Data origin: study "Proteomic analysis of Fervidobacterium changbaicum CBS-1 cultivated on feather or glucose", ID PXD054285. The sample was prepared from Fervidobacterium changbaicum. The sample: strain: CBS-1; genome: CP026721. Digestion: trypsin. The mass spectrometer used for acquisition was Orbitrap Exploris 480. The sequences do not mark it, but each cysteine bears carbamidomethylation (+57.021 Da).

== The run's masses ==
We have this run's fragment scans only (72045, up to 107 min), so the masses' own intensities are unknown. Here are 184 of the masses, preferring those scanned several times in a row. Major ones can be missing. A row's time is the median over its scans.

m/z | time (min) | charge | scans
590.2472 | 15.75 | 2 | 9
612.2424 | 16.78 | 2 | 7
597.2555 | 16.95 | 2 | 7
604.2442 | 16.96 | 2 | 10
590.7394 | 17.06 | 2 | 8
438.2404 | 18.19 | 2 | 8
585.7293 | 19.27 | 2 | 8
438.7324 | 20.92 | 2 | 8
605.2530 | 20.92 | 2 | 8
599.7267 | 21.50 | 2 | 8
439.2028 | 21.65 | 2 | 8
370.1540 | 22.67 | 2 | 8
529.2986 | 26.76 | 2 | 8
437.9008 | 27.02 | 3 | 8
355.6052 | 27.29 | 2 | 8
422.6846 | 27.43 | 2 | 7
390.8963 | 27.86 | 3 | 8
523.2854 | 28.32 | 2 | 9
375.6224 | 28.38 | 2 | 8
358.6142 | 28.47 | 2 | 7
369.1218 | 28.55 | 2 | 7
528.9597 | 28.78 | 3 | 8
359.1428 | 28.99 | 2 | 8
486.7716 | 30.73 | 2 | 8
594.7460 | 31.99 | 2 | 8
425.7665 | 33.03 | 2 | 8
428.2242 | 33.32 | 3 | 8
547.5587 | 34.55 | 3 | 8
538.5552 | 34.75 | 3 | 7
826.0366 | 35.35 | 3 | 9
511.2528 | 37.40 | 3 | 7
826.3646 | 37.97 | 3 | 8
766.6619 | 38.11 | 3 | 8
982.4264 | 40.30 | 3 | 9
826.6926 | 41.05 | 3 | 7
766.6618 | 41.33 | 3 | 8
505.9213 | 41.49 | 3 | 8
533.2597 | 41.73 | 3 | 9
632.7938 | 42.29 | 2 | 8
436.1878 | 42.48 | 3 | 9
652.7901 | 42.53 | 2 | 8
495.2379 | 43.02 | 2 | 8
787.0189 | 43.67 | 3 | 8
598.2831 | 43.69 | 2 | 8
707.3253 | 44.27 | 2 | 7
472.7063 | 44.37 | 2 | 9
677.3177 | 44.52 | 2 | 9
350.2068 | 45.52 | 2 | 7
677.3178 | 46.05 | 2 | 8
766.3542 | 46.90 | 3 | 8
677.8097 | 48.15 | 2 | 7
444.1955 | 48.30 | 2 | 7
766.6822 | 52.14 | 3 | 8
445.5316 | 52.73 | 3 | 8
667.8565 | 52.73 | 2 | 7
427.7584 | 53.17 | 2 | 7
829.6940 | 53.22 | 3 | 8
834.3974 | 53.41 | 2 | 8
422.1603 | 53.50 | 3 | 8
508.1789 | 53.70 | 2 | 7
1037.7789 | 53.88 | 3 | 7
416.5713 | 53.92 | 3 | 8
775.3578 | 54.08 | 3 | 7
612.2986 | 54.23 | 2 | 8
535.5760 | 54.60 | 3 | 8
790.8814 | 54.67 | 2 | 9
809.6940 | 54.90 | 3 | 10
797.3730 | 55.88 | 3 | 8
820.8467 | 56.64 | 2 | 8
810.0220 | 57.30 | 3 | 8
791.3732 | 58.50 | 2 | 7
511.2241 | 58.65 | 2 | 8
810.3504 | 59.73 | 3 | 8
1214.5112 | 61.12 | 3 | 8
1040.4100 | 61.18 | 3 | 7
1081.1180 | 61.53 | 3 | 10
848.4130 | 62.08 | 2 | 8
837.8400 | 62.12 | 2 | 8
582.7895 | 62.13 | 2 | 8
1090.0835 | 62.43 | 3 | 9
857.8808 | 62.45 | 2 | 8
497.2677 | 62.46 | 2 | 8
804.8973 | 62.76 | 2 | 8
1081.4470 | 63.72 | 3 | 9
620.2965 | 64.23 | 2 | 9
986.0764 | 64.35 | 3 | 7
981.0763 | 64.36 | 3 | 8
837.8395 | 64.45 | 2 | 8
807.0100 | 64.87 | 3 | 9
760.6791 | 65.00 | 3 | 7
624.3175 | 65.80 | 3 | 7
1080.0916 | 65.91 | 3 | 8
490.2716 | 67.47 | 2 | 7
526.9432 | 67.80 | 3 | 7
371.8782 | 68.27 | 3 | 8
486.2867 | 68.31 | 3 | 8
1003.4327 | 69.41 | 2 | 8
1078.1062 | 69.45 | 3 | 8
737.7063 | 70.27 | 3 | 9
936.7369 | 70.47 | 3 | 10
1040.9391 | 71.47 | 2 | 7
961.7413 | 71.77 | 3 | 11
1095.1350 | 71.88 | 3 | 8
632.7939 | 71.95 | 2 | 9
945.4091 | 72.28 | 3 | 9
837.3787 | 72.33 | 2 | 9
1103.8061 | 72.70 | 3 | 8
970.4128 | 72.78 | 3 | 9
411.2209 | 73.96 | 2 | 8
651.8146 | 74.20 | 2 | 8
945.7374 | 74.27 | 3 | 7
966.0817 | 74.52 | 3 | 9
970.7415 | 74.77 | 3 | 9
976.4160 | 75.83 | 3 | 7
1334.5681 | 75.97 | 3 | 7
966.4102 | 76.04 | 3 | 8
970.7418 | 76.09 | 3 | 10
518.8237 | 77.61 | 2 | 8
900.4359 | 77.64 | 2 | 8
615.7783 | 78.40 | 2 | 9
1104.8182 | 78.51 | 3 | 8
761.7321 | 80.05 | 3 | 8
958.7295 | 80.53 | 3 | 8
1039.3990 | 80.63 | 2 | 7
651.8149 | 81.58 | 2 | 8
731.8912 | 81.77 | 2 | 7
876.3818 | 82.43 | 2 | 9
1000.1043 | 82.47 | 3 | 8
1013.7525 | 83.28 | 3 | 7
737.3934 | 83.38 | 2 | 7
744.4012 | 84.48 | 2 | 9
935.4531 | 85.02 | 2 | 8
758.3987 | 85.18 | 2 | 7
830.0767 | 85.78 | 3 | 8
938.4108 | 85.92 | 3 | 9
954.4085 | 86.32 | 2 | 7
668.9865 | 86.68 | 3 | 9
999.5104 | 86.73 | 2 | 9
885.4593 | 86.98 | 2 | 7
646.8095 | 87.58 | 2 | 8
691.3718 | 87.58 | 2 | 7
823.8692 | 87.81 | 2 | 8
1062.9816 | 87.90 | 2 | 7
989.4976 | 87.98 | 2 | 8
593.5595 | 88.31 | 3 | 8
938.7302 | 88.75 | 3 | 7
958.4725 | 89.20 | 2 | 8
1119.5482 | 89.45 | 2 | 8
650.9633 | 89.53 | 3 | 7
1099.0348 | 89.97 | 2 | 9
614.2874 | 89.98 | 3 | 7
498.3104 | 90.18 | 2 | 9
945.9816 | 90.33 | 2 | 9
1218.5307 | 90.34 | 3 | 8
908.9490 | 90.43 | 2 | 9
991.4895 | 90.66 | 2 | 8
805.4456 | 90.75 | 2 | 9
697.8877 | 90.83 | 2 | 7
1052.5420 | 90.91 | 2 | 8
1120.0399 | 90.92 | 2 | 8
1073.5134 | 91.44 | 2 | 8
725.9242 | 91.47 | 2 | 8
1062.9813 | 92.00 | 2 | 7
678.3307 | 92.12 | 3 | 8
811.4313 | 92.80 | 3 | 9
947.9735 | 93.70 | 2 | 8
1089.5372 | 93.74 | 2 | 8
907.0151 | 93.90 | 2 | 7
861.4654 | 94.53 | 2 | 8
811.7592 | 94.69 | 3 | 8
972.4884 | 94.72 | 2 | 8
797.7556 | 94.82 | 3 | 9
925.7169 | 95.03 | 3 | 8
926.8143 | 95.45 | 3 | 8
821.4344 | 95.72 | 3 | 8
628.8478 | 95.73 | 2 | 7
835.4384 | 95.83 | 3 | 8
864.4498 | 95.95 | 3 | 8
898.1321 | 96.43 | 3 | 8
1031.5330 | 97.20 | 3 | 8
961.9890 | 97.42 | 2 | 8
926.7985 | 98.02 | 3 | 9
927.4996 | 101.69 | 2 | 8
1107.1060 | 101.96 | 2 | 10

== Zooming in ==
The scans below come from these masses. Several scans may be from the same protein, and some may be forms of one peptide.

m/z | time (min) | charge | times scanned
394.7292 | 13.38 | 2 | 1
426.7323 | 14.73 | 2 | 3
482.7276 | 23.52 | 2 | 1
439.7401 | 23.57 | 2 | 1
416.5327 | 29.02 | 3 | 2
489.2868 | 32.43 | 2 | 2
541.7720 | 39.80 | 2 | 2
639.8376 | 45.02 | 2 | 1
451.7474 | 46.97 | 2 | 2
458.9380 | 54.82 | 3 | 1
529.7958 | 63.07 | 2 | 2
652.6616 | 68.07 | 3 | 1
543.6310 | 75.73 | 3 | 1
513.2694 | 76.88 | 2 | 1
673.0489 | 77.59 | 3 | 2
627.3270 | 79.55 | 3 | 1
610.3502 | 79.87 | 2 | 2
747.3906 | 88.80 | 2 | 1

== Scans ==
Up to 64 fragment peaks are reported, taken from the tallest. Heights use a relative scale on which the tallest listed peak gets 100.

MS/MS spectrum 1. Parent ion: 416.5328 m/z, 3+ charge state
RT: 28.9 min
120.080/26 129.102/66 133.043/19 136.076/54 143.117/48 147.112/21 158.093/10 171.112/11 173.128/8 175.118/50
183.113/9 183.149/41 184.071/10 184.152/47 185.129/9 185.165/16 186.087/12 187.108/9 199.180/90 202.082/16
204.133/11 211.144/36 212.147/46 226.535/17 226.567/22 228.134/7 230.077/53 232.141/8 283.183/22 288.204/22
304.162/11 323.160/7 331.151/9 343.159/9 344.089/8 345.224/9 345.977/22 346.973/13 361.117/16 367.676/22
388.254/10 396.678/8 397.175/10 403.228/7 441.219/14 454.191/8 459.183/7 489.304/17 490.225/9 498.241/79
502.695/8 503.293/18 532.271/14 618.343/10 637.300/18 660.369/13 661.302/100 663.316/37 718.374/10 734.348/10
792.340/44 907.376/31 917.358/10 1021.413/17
Peptide: LINDMYGHER
How sure: confident
Could also be: none
Source protein: Diguanylate cyclase (CBS1_03215, A0ABX5QQU9)
Fragment annotation: 136.076 (imm. Y); 158.093 (y1-NH3); 175.118 (y1); 199.180 (a2); 304.162 (y2); 331.151 (y5++); 343.159 (int IND); 361.117 (int NDM); 396.678 (y6++); 441.219 (y3); 454.191 (y7++); 498.241 (y4); 502.695 (y8-NH3++); 661.302 (y5); 792.340 (y6); 907.376 (y7); 1021.413 (y8)

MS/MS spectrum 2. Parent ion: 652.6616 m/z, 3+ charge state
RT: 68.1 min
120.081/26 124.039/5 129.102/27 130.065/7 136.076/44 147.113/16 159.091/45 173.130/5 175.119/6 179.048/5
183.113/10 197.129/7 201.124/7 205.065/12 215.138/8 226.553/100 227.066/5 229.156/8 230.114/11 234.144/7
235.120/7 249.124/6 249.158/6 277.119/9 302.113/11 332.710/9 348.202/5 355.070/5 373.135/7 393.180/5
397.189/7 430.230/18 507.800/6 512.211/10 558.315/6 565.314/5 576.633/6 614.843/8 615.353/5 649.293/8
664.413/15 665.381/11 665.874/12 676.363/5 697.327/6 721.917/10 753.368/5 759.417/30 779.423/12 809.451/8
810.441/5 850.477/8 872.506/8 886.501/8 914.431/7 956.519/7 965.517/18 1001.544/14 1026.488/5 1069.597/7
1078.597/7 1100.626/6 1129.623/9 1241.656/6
Peptide: QDEITQYLDGEPHIVAK
How sure: probable
Could also be: none
Source protein: Diguanylate cyclase (CBS1_03215, A0ABX5QQU9)
Fragment annotation: 129.102 (y1-H2O); 136.076 (imm. Y); 147.113 (y1); 201.124 (y2-NH3); 227.066 (b2-NH3); 332.710 (y6++); 348.202 (int PHI); 373.135 (b3); 393.180 (int TQY); 664.413 (y6); 676.363 (y12-H2O++); 697.327 (b6-H2O); 850.477 (y8); 965.517 (y9); 1078.597 (y10); 1241.656 (y11)

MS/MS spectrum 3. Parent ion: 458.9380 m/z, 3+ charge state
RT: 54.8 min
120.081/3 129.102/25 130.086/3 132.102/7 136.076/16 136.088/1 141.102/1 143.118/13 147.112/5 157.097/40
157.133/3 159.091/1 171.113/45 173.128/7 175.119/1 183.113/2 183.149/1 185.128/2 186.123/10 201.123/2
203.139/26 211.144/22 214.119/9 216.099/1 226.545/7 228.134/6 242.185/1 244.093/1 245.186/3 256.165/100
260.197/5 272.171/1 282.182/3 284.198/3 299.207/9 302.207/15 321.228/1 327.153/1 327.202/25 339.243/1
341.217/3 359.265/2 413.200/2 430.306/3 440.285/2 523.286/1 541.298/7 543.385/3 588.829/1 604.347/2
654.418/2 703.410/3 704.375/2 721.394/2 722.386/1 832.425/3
Peptide: KPISDYQLAVLK
How sure: probable
Could also be: none
Source protein: Diguanylate cyclase (CBS1_03215, A0ABX5QQU9)
Fragment annotation: 129.102 (y1-H2O); 130.086 (y1-NH3); 136.076 (imm. Y); 147.112 (y1); 242.185 (y2-H2O); 260.197 (y2); 321.228 (b3-H2O); 339.243 (b3); 359.265 (y3); 430.306 (y4); 523.286 (b5-H2O); 541.298 (b5); 543.385 (y5); 654.418 (y6-NH3); 832.425 (b7)

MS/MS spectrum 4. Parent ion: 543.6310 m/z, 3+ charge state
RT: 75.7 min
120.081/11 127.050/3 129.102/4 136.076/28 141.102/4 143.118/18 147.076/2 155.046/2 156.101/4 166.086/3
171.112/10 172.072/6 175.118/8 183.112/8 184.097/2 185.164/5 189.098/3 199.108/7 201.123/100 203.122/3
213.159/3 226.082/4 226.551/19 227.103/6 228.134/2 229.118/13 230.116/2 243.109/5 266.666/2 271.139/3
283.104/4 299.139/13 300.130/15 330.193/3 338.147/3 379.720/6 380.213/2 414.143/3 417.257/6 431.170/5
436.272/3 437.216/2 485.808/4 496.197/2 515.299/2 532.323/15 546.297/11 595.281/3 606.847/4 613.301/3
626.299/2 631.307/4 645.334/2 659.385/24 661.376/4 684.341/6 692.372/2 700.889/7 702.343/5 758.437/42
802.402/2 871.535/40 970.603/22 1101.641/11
Peptide: DLGNQMVLVLENKR
How sure: confident
Could also be: none
Source protein: Diguanylate cyclase (CBS1_03215, A0ABX5QQU9)
Fragment annotation: 143.118 (int LG-CO); 171.112 (int LG); 172.072 (int GN); 175.118 (y1); 185.164 (int VL-CO); 201.123 (a2); 213.159 (int VL); 229.118 (b2); 243.109 (int NQ); 300.130 (int GNQ); 330.193 (y5++); 417.257 (y3); 431.170 (int GNQM); 436.272 (y7++); 485.808 (y8++); 546.297 (y4); 606.847 (y10-NH3++); 659.385 (y5); 692.372 (y12-NH3++); 700.889 (y12++); 871.535 (y7); 970.603 (y8); 1101.641 (y9)

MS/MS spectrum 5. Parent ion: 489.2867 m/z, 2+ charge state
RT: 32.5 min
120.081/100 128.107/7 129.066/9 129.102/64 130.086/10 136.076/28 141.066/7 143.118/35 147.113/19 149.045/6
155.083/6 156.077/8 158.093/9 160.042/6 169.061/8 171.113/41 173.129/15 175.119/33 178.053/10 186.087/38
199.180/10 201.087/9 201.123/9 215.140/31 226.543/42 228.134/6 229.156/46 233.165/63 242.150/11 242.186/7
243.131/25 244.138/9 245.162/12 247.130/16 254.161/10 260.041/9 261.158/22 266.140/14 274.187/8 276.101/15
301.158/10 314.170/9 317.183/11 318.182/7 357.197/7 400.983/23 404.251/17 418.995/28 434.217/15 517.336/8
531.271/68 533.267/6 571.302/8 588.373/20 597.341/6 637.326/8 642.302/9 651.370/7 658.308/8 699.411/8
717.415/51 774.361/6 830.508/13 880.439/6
Peptide: FLEAIKEK
How sure: confident
Could also be: none
Source protein: Diguanylate cyclase (CBS1_03215, A0ABX5QQU9)
Fragment annotation: 120.081 (imm. F); 129.102 (y1-H2O); 130.086 (y1-NH3); 147.113 (y1); 233.165 (a2); 261.158 (b2); 314.170 (int LEA); 404.251 (y3); 517.336 (y4); 588.373 (y5); 699.411 (y6-H2O); 717.415 (y6); 830.508 (y7)

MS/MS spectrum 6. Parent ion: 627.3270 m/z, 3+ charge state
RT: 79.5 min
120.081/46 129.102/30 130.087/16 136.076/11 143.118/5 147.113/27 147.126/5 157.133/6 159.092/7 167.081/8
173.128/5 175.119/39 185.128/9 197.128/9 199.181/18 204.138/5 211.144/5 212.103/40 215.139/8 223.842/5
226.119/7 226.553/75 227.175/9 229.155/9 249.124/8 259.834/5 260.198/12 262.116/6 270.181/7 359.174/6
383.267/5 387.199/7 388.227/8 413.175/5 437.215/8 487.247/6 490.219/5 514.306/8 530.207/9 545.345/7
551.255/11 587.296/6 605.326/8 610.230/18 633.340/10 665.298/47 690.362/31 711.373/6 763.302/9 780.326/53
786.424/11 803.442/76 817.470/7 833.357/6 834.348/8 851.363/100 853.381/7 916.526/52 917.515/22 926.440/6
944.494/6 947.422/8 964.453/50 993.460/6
Peptide: SGNKFVGLLLADNNFDR
How sure: confident
Could also be: none
Source protein: Diguanylate cyclase (CBS1_03215, A0ABX5QQU9)
Fragment annotation: 120.081 (imm. F); 157.133 (int LA-CO); 175.119 (y1); 185.128 (int LA); 199.181 (int LL-CO); 227.175 (int LL); 270.181 (int VGL); 383.267 (int VGLL); 387.199 (b4); 437.215 (y3); 551.255 (y4); 587.296 (y10-NH3++); 633.340 (b6); 665.298 (y5); 690.362 (b7); 763.302 (y6-NH3); 780.326 (y6); 786.424 (b8-NH3); 803.442 (b8); 833.357 (y7-H2O); 834.348 (y7-NH3); 851.363 (y7); 916.526 (b9); 947.422 (y8-NH3); 964.453 (y8)

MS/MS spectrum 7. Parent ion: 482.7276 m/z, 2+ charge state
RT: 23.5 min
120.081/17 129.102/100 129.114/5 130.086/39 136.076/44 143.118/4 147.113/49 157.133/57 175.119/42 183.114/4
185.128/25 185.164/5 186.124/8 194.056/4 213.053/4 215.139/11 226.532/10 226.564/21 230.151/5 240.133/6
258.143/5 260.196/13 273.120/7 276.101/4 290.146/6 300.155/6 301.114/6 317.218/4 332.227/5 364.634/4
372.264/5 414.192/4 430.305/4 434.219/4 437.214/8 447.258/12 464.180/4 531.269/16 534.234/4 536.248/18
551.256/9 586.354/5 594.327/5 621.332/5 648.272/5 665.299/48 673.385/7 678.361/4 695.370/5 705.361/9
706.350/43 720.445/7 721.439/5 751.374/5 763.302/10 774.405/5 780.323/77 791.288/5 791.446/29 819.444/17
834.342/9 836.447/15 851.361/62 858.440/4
Compared with scan 6, this peptide measures about 915.52 Da lighter. Shared peaks include that scan's y1, y3, y4, y5, y6 and y7.
Peptide: LADNNFDR
How sure: confident
Could also be: none
Source protein: Diguanylate cyclase (CBS1_03215, A0ABX5QQU9)
Fragment annotation: 120.081 (imm. F); 129.114 (imm. R); 157.133 (a2); 175.119 (y1); 185.128 (b2); 273.120 (y2-NH3); 290.146 (y2); 300.155 (b3); 301.114 (int ADN); 437.214 (y3); 534.234 (y4-NH3); 551.256 (y4); 648.272 (y5-NH3); 665.299 (y5); 763.302 (y6-NH3); 780.323 (y6); 834.342 (y7-NH3); 851.361 (y7)

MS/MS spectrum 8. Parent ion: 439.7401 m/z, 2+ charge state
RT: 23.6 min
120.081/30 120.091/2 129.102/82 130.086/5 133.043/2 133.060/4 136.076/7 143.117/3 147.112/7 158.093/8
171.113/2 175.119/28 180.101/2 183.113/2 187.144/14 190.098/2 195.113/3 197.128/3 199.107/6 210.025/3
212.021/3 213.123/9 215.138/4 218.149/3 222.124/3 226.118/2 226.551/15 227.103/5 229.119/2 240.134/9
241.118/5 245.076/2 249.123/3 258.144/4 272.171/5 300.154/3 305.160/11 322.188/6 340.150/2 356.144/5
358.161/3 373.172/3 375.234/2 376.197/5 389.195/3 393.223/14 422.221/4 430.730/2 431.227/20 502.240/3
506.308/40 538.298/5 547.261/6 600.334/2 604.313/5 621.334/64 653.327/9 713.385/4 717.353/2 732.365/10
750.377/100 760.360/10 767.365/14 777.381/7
Peptide: KEDLAFR
How sure: confident
Could also be: none
Source protein: Diguanylate cyclase (CBS1_03215, A0ABX5QQU9)
Fragment annotation: 120.081 (imm. F); 158.093 (y1-NH3); 175.119 (y1); 229.119 (int DL); 240.134 (b2-H2O); 241.118 (b2-NH3); 245.076 (int ED); 258.144 (b2); 300.154 (int DLA); 305.160 (y2-NH3); 322.188 (y2); 340.150 (int EDL-H2O); 356.144 (b3-NH3); 358.161 (int EDL); 373.172 (b3); 376.197 (y3-NH3); 393.223 (y3); 430.730 (p-H2O++); 431.227 (p-NH3++); 506.308 (y4); 604.313 (y5-NH3); 621.334 (y5); 732.365 (y6-H2O); 750.377 (y6)
Further peaks fit a co-eluting peptide: INDYTVR [z=2] - 375.234 (y3); 538.298 (y4); 653.327 (y5); 767.365 (y6)

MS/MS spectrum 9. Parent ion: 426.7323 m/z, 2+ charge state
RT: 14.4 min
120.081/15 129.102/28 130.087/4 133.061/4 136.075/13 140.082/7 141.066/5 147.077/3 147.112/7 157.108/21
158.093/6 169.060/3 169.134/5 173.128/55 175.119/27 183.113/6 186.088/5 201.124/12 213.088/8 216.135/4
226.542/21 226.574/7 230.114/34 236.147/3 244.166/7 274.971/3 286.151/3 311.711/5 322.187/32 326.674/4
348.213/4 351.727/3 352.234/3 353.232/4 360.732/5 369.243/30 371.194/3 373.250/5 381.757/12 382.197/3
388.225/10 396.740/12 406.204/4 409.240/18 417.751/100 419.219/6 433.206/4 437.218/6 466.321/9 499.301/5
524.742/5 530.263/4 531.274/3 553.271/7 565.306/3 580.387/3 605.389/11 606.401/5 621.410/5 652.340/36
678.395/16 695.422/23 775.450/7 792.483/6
Peptide: TVSKDFR
How sure: probable
Could also be: none
Source protein: Diguanylate cyclase (CBS1_03215, A0ABX5QQU9)
Fragment annotation: 120.081 (imm. F); 157.108 (y1-H2O); 158.093 (y1-NH3); 173.128 (a2); 175.119 (y1); 183.113 (b2-H2O); 201.124 (b2); 322.187 (y2); 326.674 (y5++); 437.218 (y3); 531.274 (b5); 565.306 (y4); 652.340 (y5)

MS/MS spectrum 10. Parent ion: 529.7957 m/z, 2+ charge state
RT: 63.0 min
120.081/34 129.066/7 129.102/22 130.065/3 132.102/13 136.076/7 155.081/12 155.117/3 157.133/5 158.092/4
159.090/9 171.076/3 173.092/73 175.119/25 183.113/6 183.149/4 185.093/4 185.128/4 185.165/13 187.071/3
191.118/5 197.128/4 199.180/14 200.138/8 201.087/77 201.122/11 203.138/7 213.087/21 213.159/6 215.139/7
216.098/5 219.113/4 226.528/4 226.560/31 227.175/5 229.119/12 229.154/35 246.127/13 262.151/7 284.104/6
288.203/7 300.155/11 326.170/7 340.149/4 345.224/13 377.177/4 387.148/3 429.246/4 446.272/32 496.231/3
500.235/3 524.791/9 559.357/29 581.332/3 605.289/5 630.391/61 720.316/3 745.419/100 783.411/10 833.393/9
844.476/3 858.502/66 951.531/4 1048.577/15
Peptide: AEIDALTGLR
How sure: confident
Could also be: none
Source protein: Diguanylate cyclase (CBS1_03215, A0ABX5QQU9)
Fragment annotation: 157.133 (int AL-CO); 158.092 (y1-NH3); 173.092 (a2); 175.119 (y1); 185.128 (int AL); 187.071 (int DA); 197.128 (int LT-H2O); 201.087 (b2); 201.122 (int ID-CO); 215.139 (int LT); 229.119 (int ID); 288.203 (y2); 300.155 (int IDA); 345.224 (y3); 429.246 (y4-NH3); 446.272 (y4); 500.235 (b5); 559.357 (y5); 630.391 (y6); 745.419 (y7); 858.502 (y8)

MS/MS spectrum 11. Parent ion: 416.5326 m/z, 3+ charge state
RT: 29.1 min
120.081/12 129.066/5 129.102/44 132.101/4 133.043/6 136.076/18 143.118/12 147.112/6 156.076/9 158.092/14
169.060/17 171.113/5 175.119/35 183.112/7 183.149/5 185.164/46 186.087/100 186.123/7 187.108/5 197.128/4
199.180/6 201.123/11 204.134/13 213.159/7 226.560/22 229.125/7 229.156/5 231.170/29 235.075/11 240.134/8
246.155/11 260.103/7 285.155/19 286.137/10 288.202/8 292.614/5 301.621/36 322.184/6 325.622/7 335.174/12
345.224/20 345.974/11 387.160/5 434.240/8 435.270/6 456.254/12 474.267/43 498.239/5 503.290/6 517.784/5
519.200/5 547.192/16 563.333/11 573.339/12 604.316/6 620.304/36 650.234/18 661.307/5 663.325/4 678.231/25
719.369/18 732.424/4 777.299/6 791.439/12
Same precursor as scan 1 and at about the same time. Recurring here: that scan's y1, y4 and y5.
Peptide: LINDMYGHER
How sure: probable
Could also be: none
Source protein: Diguanylate cyclase (CBS1_03215, A0ABX5QQU9)
Fragment annotation: 136.076 (imm. Y); 158.092 (y1-NH3); 175.119 (y1); 199.180 (a2); 456.254 (b4); 498.239 (y4); 661.307 (y5)

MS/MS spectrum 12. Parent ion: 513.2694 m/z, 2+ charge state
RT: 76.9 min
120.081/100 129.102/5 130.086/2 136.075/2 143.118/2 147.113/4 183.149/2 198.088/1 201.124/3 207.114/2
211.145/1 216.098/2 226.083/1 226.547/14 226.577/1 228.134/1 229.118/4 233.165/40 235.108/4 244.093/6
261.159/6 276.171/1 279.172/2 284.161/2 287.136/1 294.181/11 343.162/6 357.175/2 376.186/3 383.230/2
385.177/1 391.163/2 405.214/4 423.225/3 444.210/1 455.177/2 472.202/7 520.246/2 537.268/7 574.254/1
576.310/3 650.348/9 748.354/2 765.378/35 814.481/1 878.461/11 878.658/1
Peptide: FLDLNEFK
How sure: confident
Could also be: none
Source protein: Diguanylate cyclase (CBS1_03215, A0ABX5QQU9)
Fragment annotation: 120.081 (imm. F); 129.102 (y1-H2O); 130.086 (y1-NH3); 147.113 (y1); 201.124 (int LD-CO); 216.098 (int NE-CO); 226.083 (int NE-H2O); 228.134 (int LN); 229.118 (int LD); 233.165 (a2); 244.093 (int NE); 261.159 (b2); 276.171 (y2-H2O); 294.181 (y2); 343.162 (int DLN); 357.175 (int LNE); 376.186 (b3); 391.163 (int NEF); 405.214 (y3-H2O); 423.225 (y3); 472.202 (int DLNE); 520.246 (y4-NH3); 537.268 (y4); 650.348 (y5); 748.354 (y6-NH3); 765.378 (y6); 878.461 (y7)

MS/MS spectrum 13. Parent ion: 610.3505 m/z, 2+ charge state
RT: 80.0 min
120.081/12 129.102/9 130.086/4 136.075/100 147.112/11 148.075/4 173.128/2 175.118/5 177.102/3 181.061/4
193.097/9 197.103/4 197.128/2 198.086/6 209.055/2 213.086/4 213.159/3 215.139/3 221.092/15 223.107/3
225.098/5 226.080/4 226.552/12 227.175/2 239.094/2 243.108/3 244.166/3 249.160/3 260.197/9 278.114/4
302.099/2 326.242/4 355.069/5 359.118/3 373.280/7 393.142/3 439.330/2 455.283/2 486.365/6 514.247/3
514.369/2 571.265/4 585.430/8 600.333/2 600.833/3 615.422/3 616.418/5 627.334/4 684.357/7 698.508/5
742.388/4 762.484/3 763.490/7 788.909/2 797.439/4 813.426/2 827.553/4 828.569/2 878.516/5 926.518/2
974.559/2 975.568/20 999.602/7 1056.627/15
Peptide: YGGDEIVLIIK
How sure: confident
Could also be: none
Source protein: Diguanylate cyclase (CBS1_03215, A0ABX5QQU9)
Fragment annotation: 129.102 (y1-H2O); 130.086 (y1-NH3); 136.075 (imm. Y); 147.112 (y1); 193.097 (a2); 213.159 (int IV); 221.092 (b2); 227.175 (int LI); 260.197 (y2); 278.114 (b3); 302.099 (int GDE); 326.242 (int IVL); 359.118 (int GGDE); 373.280 (y3); 393.142 (b4); 439.330 (int IVLI); 455.283 (int EIVL); 486.365 (y4); 585.430 (y5); 698.508 (y6); 827.553 (y7); 999.602 (y9); 1056.627 (y10)
Further peaks fit a co-eluting peptide: QNPDFTLLIR [z=2] - 175.118 (y1); 243.108 (b2); 514.369 (y4); 615.422 (y5); 762.484 (y6); 974.559 (y8)

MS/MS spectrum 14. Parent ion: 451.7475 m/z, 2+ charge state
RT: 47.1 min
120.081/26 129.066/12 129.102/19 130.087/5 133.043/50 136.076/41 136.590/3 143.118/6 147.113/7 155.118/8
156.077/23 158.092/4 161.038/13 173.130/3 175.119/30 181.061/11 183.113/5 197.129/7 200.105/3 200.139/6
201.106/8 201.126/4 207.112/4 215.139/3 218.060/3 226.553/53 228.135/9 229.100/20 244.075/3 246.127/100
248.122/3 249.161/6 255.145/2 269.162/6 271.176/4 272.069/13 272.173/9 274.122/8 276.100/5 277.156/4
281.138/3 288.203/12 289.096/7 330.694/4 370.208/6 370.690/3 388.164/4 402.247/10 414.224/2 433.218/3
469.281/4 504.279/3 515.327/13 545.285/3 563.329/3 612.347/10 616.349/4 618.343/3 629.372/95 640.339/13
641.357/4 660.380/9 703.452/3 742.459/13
Peptide: CINLNIR
How sure: confident
Could also be: none
Source protein: Diguanylate cyclase (CBS1_03215, A0ABX5QQU9)
Fragment annotation: 133.043 (a1); 158.092 (y1-NH3); 175.119 (y1); 200.139 (int IN-CO); 228.135 (int IN); 246.127 (a2); 271.176 (y2-NH3); 274.122 (b2); 288.203 (y2); 388.164 (b3); 402.247 (y3); 515.327 (y4); 612.347 (y5-NH3); 629.372 (y5); 742.459 (y6)

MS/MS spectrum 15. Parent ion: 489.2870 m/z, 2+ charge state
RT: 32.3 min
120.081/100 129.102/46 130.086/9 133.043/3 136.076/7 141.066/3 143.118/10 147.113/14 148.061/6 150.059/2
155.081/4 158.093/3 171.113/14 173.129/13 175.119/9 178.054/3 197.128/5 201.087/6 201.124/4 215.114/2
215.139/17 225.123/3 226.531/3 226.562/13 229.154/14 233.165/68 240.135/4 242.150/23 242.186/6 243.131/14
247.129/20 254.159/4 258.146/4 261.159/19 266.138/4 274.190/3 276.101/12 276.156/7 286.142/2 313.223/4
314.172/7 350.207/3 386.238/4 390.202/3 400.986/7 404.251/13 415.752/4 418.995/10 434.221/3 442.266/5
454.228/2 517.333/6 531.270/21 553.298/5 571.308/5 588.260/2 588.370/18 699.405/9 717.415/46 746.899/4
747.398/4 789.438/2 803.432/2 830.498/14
The same precursor as scan 5 and at about the same time. Shared peaks include that scan's b2, y1, y3, y4, y5, y6 and y7.
Peptide: FLEAIKEK
How sure: confident
Could also be: none
Source protein: Diguanylate cyclase (CBS1_03215, A0ABX5QQU9)
Fragment annotation: 120.081 (imm. F); 129.102 (y1-H2O); 130.086 (y1-NH3); 147.113 (y1); 201.087 (int EA); 233.165 (a2); 242.186 (int IK); 258.146 (y2-H2O); 261.159 (b2); 276.156 (y2); 313.223 (int AIK); 314.172 (int LEA); 350.207 (y6-H2O++); 386.238 (y3-H2O); 390.202 (b3); 404.251 (y3); 415.752 (y7++); 442.266 (int EAIK); 517.333 (y4); 588.370 (y5); 699.405 (y6-H2O); 717.415 (y6); 830.498 (y7)

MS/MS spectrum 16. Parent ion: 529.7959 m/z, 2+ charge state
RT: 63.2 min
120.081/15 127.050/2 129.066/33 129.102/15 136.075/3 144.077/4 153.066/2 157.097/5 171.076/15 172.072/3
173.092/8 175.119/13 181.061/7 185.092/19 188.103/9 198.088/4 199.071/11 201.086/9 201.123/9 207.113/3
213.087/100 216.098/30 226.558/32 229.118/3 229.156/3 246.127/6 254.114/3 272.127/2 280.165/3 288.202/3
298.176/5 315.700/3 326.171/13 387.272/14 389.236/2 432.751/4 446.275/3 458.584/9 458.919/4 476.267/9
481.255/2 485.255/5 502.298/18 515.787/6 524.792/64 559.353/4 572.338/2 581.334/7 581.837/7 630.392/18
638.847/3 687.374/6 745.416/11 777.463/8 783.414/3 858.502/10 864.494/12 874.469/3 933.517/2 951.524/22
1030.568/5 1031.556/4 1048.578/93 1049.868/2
Same precursor as scan 10 and at about the same time. Recurring here: that scan's b2, y1, y2, y4, y5, y6, y7 and y8.
Peptide: AEIDALTGLR
How sure: probable
Could also be: none
Source protein: Diguanylate cyclase (CBS1_03215, A0ABX5QQU9)
Fragment annotation: 173.092 (a2); 175.119 (y1); 201.086 (b2); 288.202 (y2); 315.700 (y6++); 446.275 (y4); 559.353 (y5); 630.392 (y6); 745.416 (y7); 858.502 (y8)

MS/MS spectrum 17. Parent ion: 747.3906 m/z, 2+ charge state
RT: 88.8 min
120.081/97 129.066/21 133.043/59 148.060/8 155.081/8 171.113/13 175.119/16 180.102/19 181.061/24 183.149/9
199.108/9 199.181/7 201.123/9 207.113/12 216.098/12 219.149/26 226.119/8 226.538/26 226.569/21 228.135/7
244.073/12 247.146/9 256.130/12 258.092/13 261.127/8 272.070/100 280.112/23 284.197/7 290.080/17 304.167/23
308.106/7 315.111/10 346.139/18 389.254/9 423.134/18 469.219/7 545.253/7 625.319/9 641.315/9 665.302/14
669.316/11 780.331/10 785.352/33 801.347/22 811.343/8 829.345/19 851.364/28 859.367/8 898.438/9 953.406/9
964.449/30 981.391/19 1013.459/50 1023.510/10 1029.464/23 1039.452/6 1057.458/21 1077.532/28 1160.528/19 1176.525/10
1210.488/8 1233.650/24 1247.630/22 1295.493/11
Relative to scan 6, this peptide measures about 386.19 Da lighter. Shared peaks include that scan's y1, y5, y6, y7 and y8. Shifted by that mass: that scan's b6 to 247.146 (b2 here), b7 to 304.167 (b3 here).
Peptide: FVGLLLADNNFDR
How sure: confident
Could also be: none
Source protein: Diguanylate cyclase (CBS1_03215, A0ABX5QQU9)
Fragment annotation: 120.081 (imm. F); 175.119 (y1); 219.149 (a2); 247.146 (b2); 284.197 (int GLL); 304.167 (b3); 665.302 (y5); 780.331 (y6); 851.364 (y7); 964.449 (y8); 1077.532 (y9); 1247.630 (y11)

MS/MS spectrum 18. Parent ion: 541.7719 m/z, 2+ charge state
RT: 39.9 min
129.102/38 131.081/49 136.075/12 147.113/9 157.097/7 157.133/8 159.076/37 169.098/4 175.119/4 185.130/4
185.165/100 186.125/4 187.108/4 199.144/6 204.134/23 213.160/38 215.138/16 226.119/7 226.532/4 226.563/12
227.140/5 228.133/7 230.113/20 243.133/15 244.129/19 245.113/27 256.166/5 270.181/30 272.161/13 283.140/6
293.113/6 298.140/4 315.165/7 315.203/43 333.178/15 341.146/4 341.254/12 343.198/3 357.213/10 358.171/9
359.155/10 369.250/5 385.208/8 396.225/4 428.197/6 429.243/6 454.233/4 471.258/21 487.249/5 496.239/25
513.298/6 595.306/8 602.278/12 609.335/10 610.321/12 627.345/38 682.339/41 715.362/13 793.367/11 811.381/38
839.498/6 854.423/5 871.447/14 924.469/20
Peptide: SALESVYEGK
How sure: confident
Could also be: none
Source protein: Diguanylate cyclase (CBS1_03215, A0ABX5QQU9)
Fragment annotation: 129.102 (y1-H2O); 131.081 (a2); 136.075 (imm. Y); 147.113 (y1); 159.076 (b2); 186.125 (y2-H2O); 187.108 (y2-NH3); 204.134 (y2); 272.161 (b3); 315.165 (y3-H2O); 333.178 (y3); 496.239 (y4); 595.306 (y5); 682.339 (y6); 793.367 (y7-H2O); 811.381 (y7); 924.469 (y8)

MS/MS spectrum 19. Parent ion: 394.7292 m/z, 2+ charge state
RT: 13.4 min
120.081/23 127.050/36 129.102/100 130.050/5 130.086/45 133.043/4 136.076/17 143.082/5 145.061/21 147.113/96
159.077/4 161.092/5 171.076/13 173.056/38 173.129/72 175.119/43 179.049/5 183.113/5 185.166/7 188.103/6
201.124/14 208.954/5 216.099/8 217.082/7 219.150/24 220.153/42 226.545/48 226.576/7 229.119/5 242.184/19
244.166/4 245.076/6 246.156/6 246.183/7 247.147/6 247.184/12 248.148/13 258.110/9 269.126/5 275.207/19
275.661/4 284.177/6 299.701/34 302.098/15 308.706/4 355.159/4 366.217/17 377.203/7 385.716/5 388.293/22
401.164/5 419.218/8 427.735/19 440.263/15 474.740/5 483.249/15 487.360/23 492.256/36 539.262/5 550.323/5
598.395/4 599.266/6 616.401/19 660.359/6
Peptide: GDEVLKK
How sure: confident
Could also be: none
Source protein: Diguanylate cyclase (CBS1_03215, A0ABX5QQU9)
Fragment annotation: 129.102 (y1-H2O); 130.086 (y1-NH3); 145.061 (a2); 147.113 (y1); 173.056 (b2); 275.207 (y2); 299.701 (y5-H2O++); 302.098 (b3); 308.706 (y5++); 366.217 (y6++); 388.293 (y3); 401.164 (b4); 487.360 (y4); 598.395 (y5-H2O); 616.401 (y5)

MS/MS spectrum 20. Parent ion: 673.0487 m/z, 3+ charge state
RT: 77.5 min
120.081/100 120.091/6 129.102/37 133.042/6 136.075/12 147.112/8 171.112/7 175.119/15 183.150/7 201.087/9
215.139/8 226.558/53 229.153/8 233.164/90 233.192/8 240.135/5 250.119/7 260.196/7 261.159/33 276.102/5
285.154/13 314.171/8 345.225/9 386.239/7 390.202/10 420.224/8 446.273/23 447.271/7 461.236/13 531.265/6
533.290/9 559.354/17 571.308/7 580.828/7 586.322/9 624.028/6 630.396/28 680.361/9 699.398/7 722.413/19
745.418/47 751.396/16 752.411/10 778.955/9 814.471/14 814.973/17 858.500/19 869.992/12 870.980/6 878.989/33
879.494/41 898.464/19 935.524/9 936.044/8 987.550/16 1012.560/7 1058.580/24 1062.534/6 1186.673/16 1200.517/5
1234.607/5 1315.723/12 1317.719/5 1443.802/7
Against scan 16, the neutral mass is about 958.55 Da heavier. Shared peaks include scan 16's y1, y4, y5, y6, y7 and y8.
Peptide: FLEAIKEKAEIDALTGLR
How sure: confident
Could also be: none
Source protein: Diguanylate cyclase (CBS1_03215, A0ABX5QQU9)
Fragment annotation: 120.081 (imm. F); 175.119 (y1); 201.087 (int EA); 215.139 (int LT); 233.164 (a2); 261.159 (b2); 314.171 (int LEA); 345.225 (y3); 386.239 (int KEK); 390.202 (b3); 446.273 (y4); 461.236 (b4); 559.354 (y5); 571.308 (b10-H2O++); 624.028 (y17+++); 630.396 (y6); 722.413 (y13++); 745.418 (y7); 778.955 (y14++); 814.471 (y15++); 814.973 (y15++ isotope); 858.500 (y8); 869.992 (y16-H2O++); 878.989 (y16++); 879.494 (y16++ isotope); 935.524 (y17++); 987.550 (y9); 1058.580 (y10); 1186.673 (y11); 1315.723 (y12); 1443.802 (y13)
Further peaks fit a co-eluting peptide: LGNYFAFGSEIK [z=2] - 147.112 (y1); 171.112 (b2); 260.196 (y2); 285.154 (b3); 533.290 (y5); 680.361 (y6); 751.396 (y7); 898.464 (y8)

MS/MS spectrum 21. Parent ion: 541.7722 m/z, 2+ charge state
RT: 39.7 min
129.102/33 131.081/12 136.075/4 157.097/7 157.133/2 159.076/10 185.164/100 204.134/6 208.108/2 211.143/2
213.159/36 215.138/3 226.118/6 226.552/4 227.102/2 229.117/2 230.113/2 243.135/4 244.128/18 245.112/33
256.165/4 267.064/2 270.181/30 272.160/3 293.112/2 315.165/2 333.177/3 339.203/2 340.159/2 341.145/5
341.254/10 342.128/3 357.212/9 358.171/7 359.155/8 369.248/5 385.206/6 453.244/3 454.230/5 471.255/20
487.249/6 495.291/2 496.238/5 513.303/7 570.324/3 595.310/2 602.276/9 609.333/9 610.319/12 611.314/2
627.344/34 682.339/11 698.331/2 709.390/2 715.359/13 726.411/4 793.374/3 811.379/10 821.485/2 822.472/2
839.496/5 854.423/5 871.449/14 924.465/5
The same precursor as scan 18 and at about the same time. Shared peaks include scan 18's b3, y2, y3, y4, y5, y6, y7 and y8.
Peptide: SALESVYEGK
How sure: probable
Could also be: none
Source protein: Diguanylate cyclase (CBS1_03215, A0ABX5QQU9)
Fragment annotation: 129.102 (y1-H2O); 131.081 (a2); 136.075 (imm. Y); 159.076 (b2); 204.134 (y2); 272.160 (b3); 315.165 (y3-H2O); 333.177 (y3); 496.238 (y4); 595.310 (y5); 682.339 (y6); 793.374 (y7-H2O); 811.379 (y7); 924.465 (y8)

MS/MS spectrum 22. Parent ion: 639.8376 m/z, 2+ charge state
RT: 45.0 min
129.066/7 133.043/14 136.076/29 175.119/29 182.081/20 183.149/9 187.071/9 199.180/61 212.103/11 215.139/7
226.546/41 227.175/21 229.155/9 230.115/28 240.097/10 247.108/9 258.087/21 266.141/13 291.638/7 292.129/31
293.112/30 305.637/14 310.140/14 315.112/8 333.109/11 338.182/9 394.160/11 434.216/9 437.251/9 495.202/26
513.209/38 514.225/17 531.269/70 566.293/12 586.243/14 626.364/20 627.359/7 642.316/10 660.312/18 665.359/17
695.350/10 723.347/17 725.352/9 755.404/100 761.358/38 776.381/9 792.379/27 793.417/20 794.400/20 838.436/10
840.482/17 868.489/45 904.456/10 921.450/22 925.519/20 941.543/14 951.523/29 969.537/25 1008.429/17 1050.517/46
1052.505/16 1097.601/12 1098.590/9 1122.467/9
Peptide: IIRQDEITQY
How sure: confident
Could also be: none
Source protein: Diguanylate cyclase (CBS1_03215, A0ABX5QQU9)
Fragment annotation: 136.076 (imm. Y); 182.081 (y1); 199.180 (a2); 227.175 (b2); 292.129 (y2-H2O); 293.112 (y2-NH3); 310.140 (y2); 394.160 (y3-NH3); 626.364 (b5); 755.404 (b6); 868.489 (b7); 941.543 (a8); 951.523 (b8-H2O); 969.537 (b8); 1052.505 (y8); 1097.601 (b9)

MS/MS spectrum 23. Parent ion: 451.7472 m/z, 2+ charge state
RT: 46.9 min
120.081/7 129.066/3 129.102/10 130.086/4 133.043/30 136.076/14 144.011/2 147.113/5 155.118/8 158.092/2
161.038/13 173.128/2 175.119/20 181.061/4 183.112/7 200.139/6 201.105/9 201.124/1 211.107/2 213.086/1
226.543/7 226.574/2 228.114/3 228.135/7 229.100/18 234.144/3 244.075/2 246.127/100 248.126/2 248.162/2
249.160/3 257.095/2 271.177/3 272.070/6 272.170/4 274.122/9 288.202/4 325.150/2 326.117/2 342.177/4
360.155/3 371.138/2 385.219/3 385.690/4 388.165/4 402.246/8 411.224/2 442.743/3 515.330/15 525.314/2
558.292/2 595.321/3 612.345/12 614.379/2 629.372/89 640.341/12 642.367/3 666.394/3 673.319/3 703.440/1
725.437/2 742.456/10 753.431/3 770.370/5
The same precursor as scan 14 and at about the same time. The peaks in common include scan 14's b2, b3, y1, y2, y3, y4, y5 and y6.
Peptide: CINLNIR
How sure: confident
Could also be: none
Source protein: Diguanylate cyclase (CBS1_03215, A0ABX5QQU9)
Fragment annotation: 133.043 (a1); 158.092 (y1-NH3); 175.119 (y1); 200.139 (int IN-CO); 228.135 (int IN); 246.127 (a2); 271.177 (y2-NH3); 274.122 (b2); 288.202 (y2); 342.177 (int NLN); 371.138 (b3-NH3); 385.219 (y3-NH3); 388.165 (b3); 402.246 (y3); 442.743 (p-H2O++); 515.330 (y4); 612.345 (y5-NH3); 629.372 (y5); 725.437 (y6-NH3); 742.456 (y6)

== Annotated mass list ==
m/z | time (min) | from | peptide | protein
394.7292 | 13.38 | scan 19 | GDEVLKK | Diguanylate cyclase (A0ABX5QQU9)
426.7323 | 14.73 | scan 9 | TVSKDFR | Diguanylate cyclase (A0ABX5QQU9)
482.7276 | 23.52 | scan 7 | LADNNFDR | Diguanylate cyclase (A0ABX5QQU9)
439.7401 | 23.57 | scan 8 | KEDLAFR | Diguanylate cyclase (A0ABX5QQU9)
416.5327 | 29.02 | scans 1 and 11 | LINDMYGHER | Diguanylate cyclase (A0ABX5QQU9)
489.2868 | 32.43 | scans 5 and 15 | FLEAIKEK | Diguanylate cyclase (A0ABX5QQU9)
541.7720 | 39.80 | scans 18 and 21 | SALESVYEGK | Diguanylate cyclase (A0ABX5QQU9)
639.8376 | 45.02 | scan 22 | IIRQDEITQY | Diguanylate cyclase (A0ABX5QQU9)
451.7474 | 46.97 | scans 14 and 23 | CINLNIR | Diguanylate cyclase (A0ABX5QQU9)
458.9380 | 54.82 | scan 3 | KPISDYQLAVLK | Diguanylate cyclase (A0ABX5QQU9)
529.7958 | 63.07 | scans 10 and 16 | AEIDALTGLR | Diguanylate cyclase (A0ABX5QQU9)
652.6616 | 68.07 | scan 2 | QDEITQYLDGEPHIVAK | Diguanylate cyclase (A0ABX5QQU9)
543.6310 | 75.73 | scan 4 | DLGNQMVLVLENKR | Diguanylate cyclase (A0ABX5QQU9)
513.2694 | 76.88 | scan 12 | FLDLNEFK | Diguanylate cyclase (A0ABX5QQU9)
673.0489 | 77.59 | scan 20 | FLEAIKEKAEIDALTGLR | Diguanylate cyclase (A0ABX5QQU9)
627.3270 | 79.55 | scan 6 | SGNKFVGLLLADNNFDR | Diguanylate cyclase (A0ABX5QQU9)
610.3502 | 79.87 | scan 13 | YGGDEIVLIIK | Diguanylate cyclase (A0ABX5QQU9)
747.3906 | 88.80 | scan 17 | FVGLLLADNNFDR | Diguanylate cyclase (A0ABX5QQU9)

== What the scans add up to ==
- Scans 1, 2, 3, 4, 5, 6, 7, 8, 9, 10, 11, 12, 13, 14, 15, 16, 17, 18, 19, 20, 21, 22 and 23: 18 peptides of Diguanylate cyclase (CBS1_03215, A0ABX5QQU9). These scans cover residues 520-556, 579-639, 660-684 and 688-712 of its 774 residues.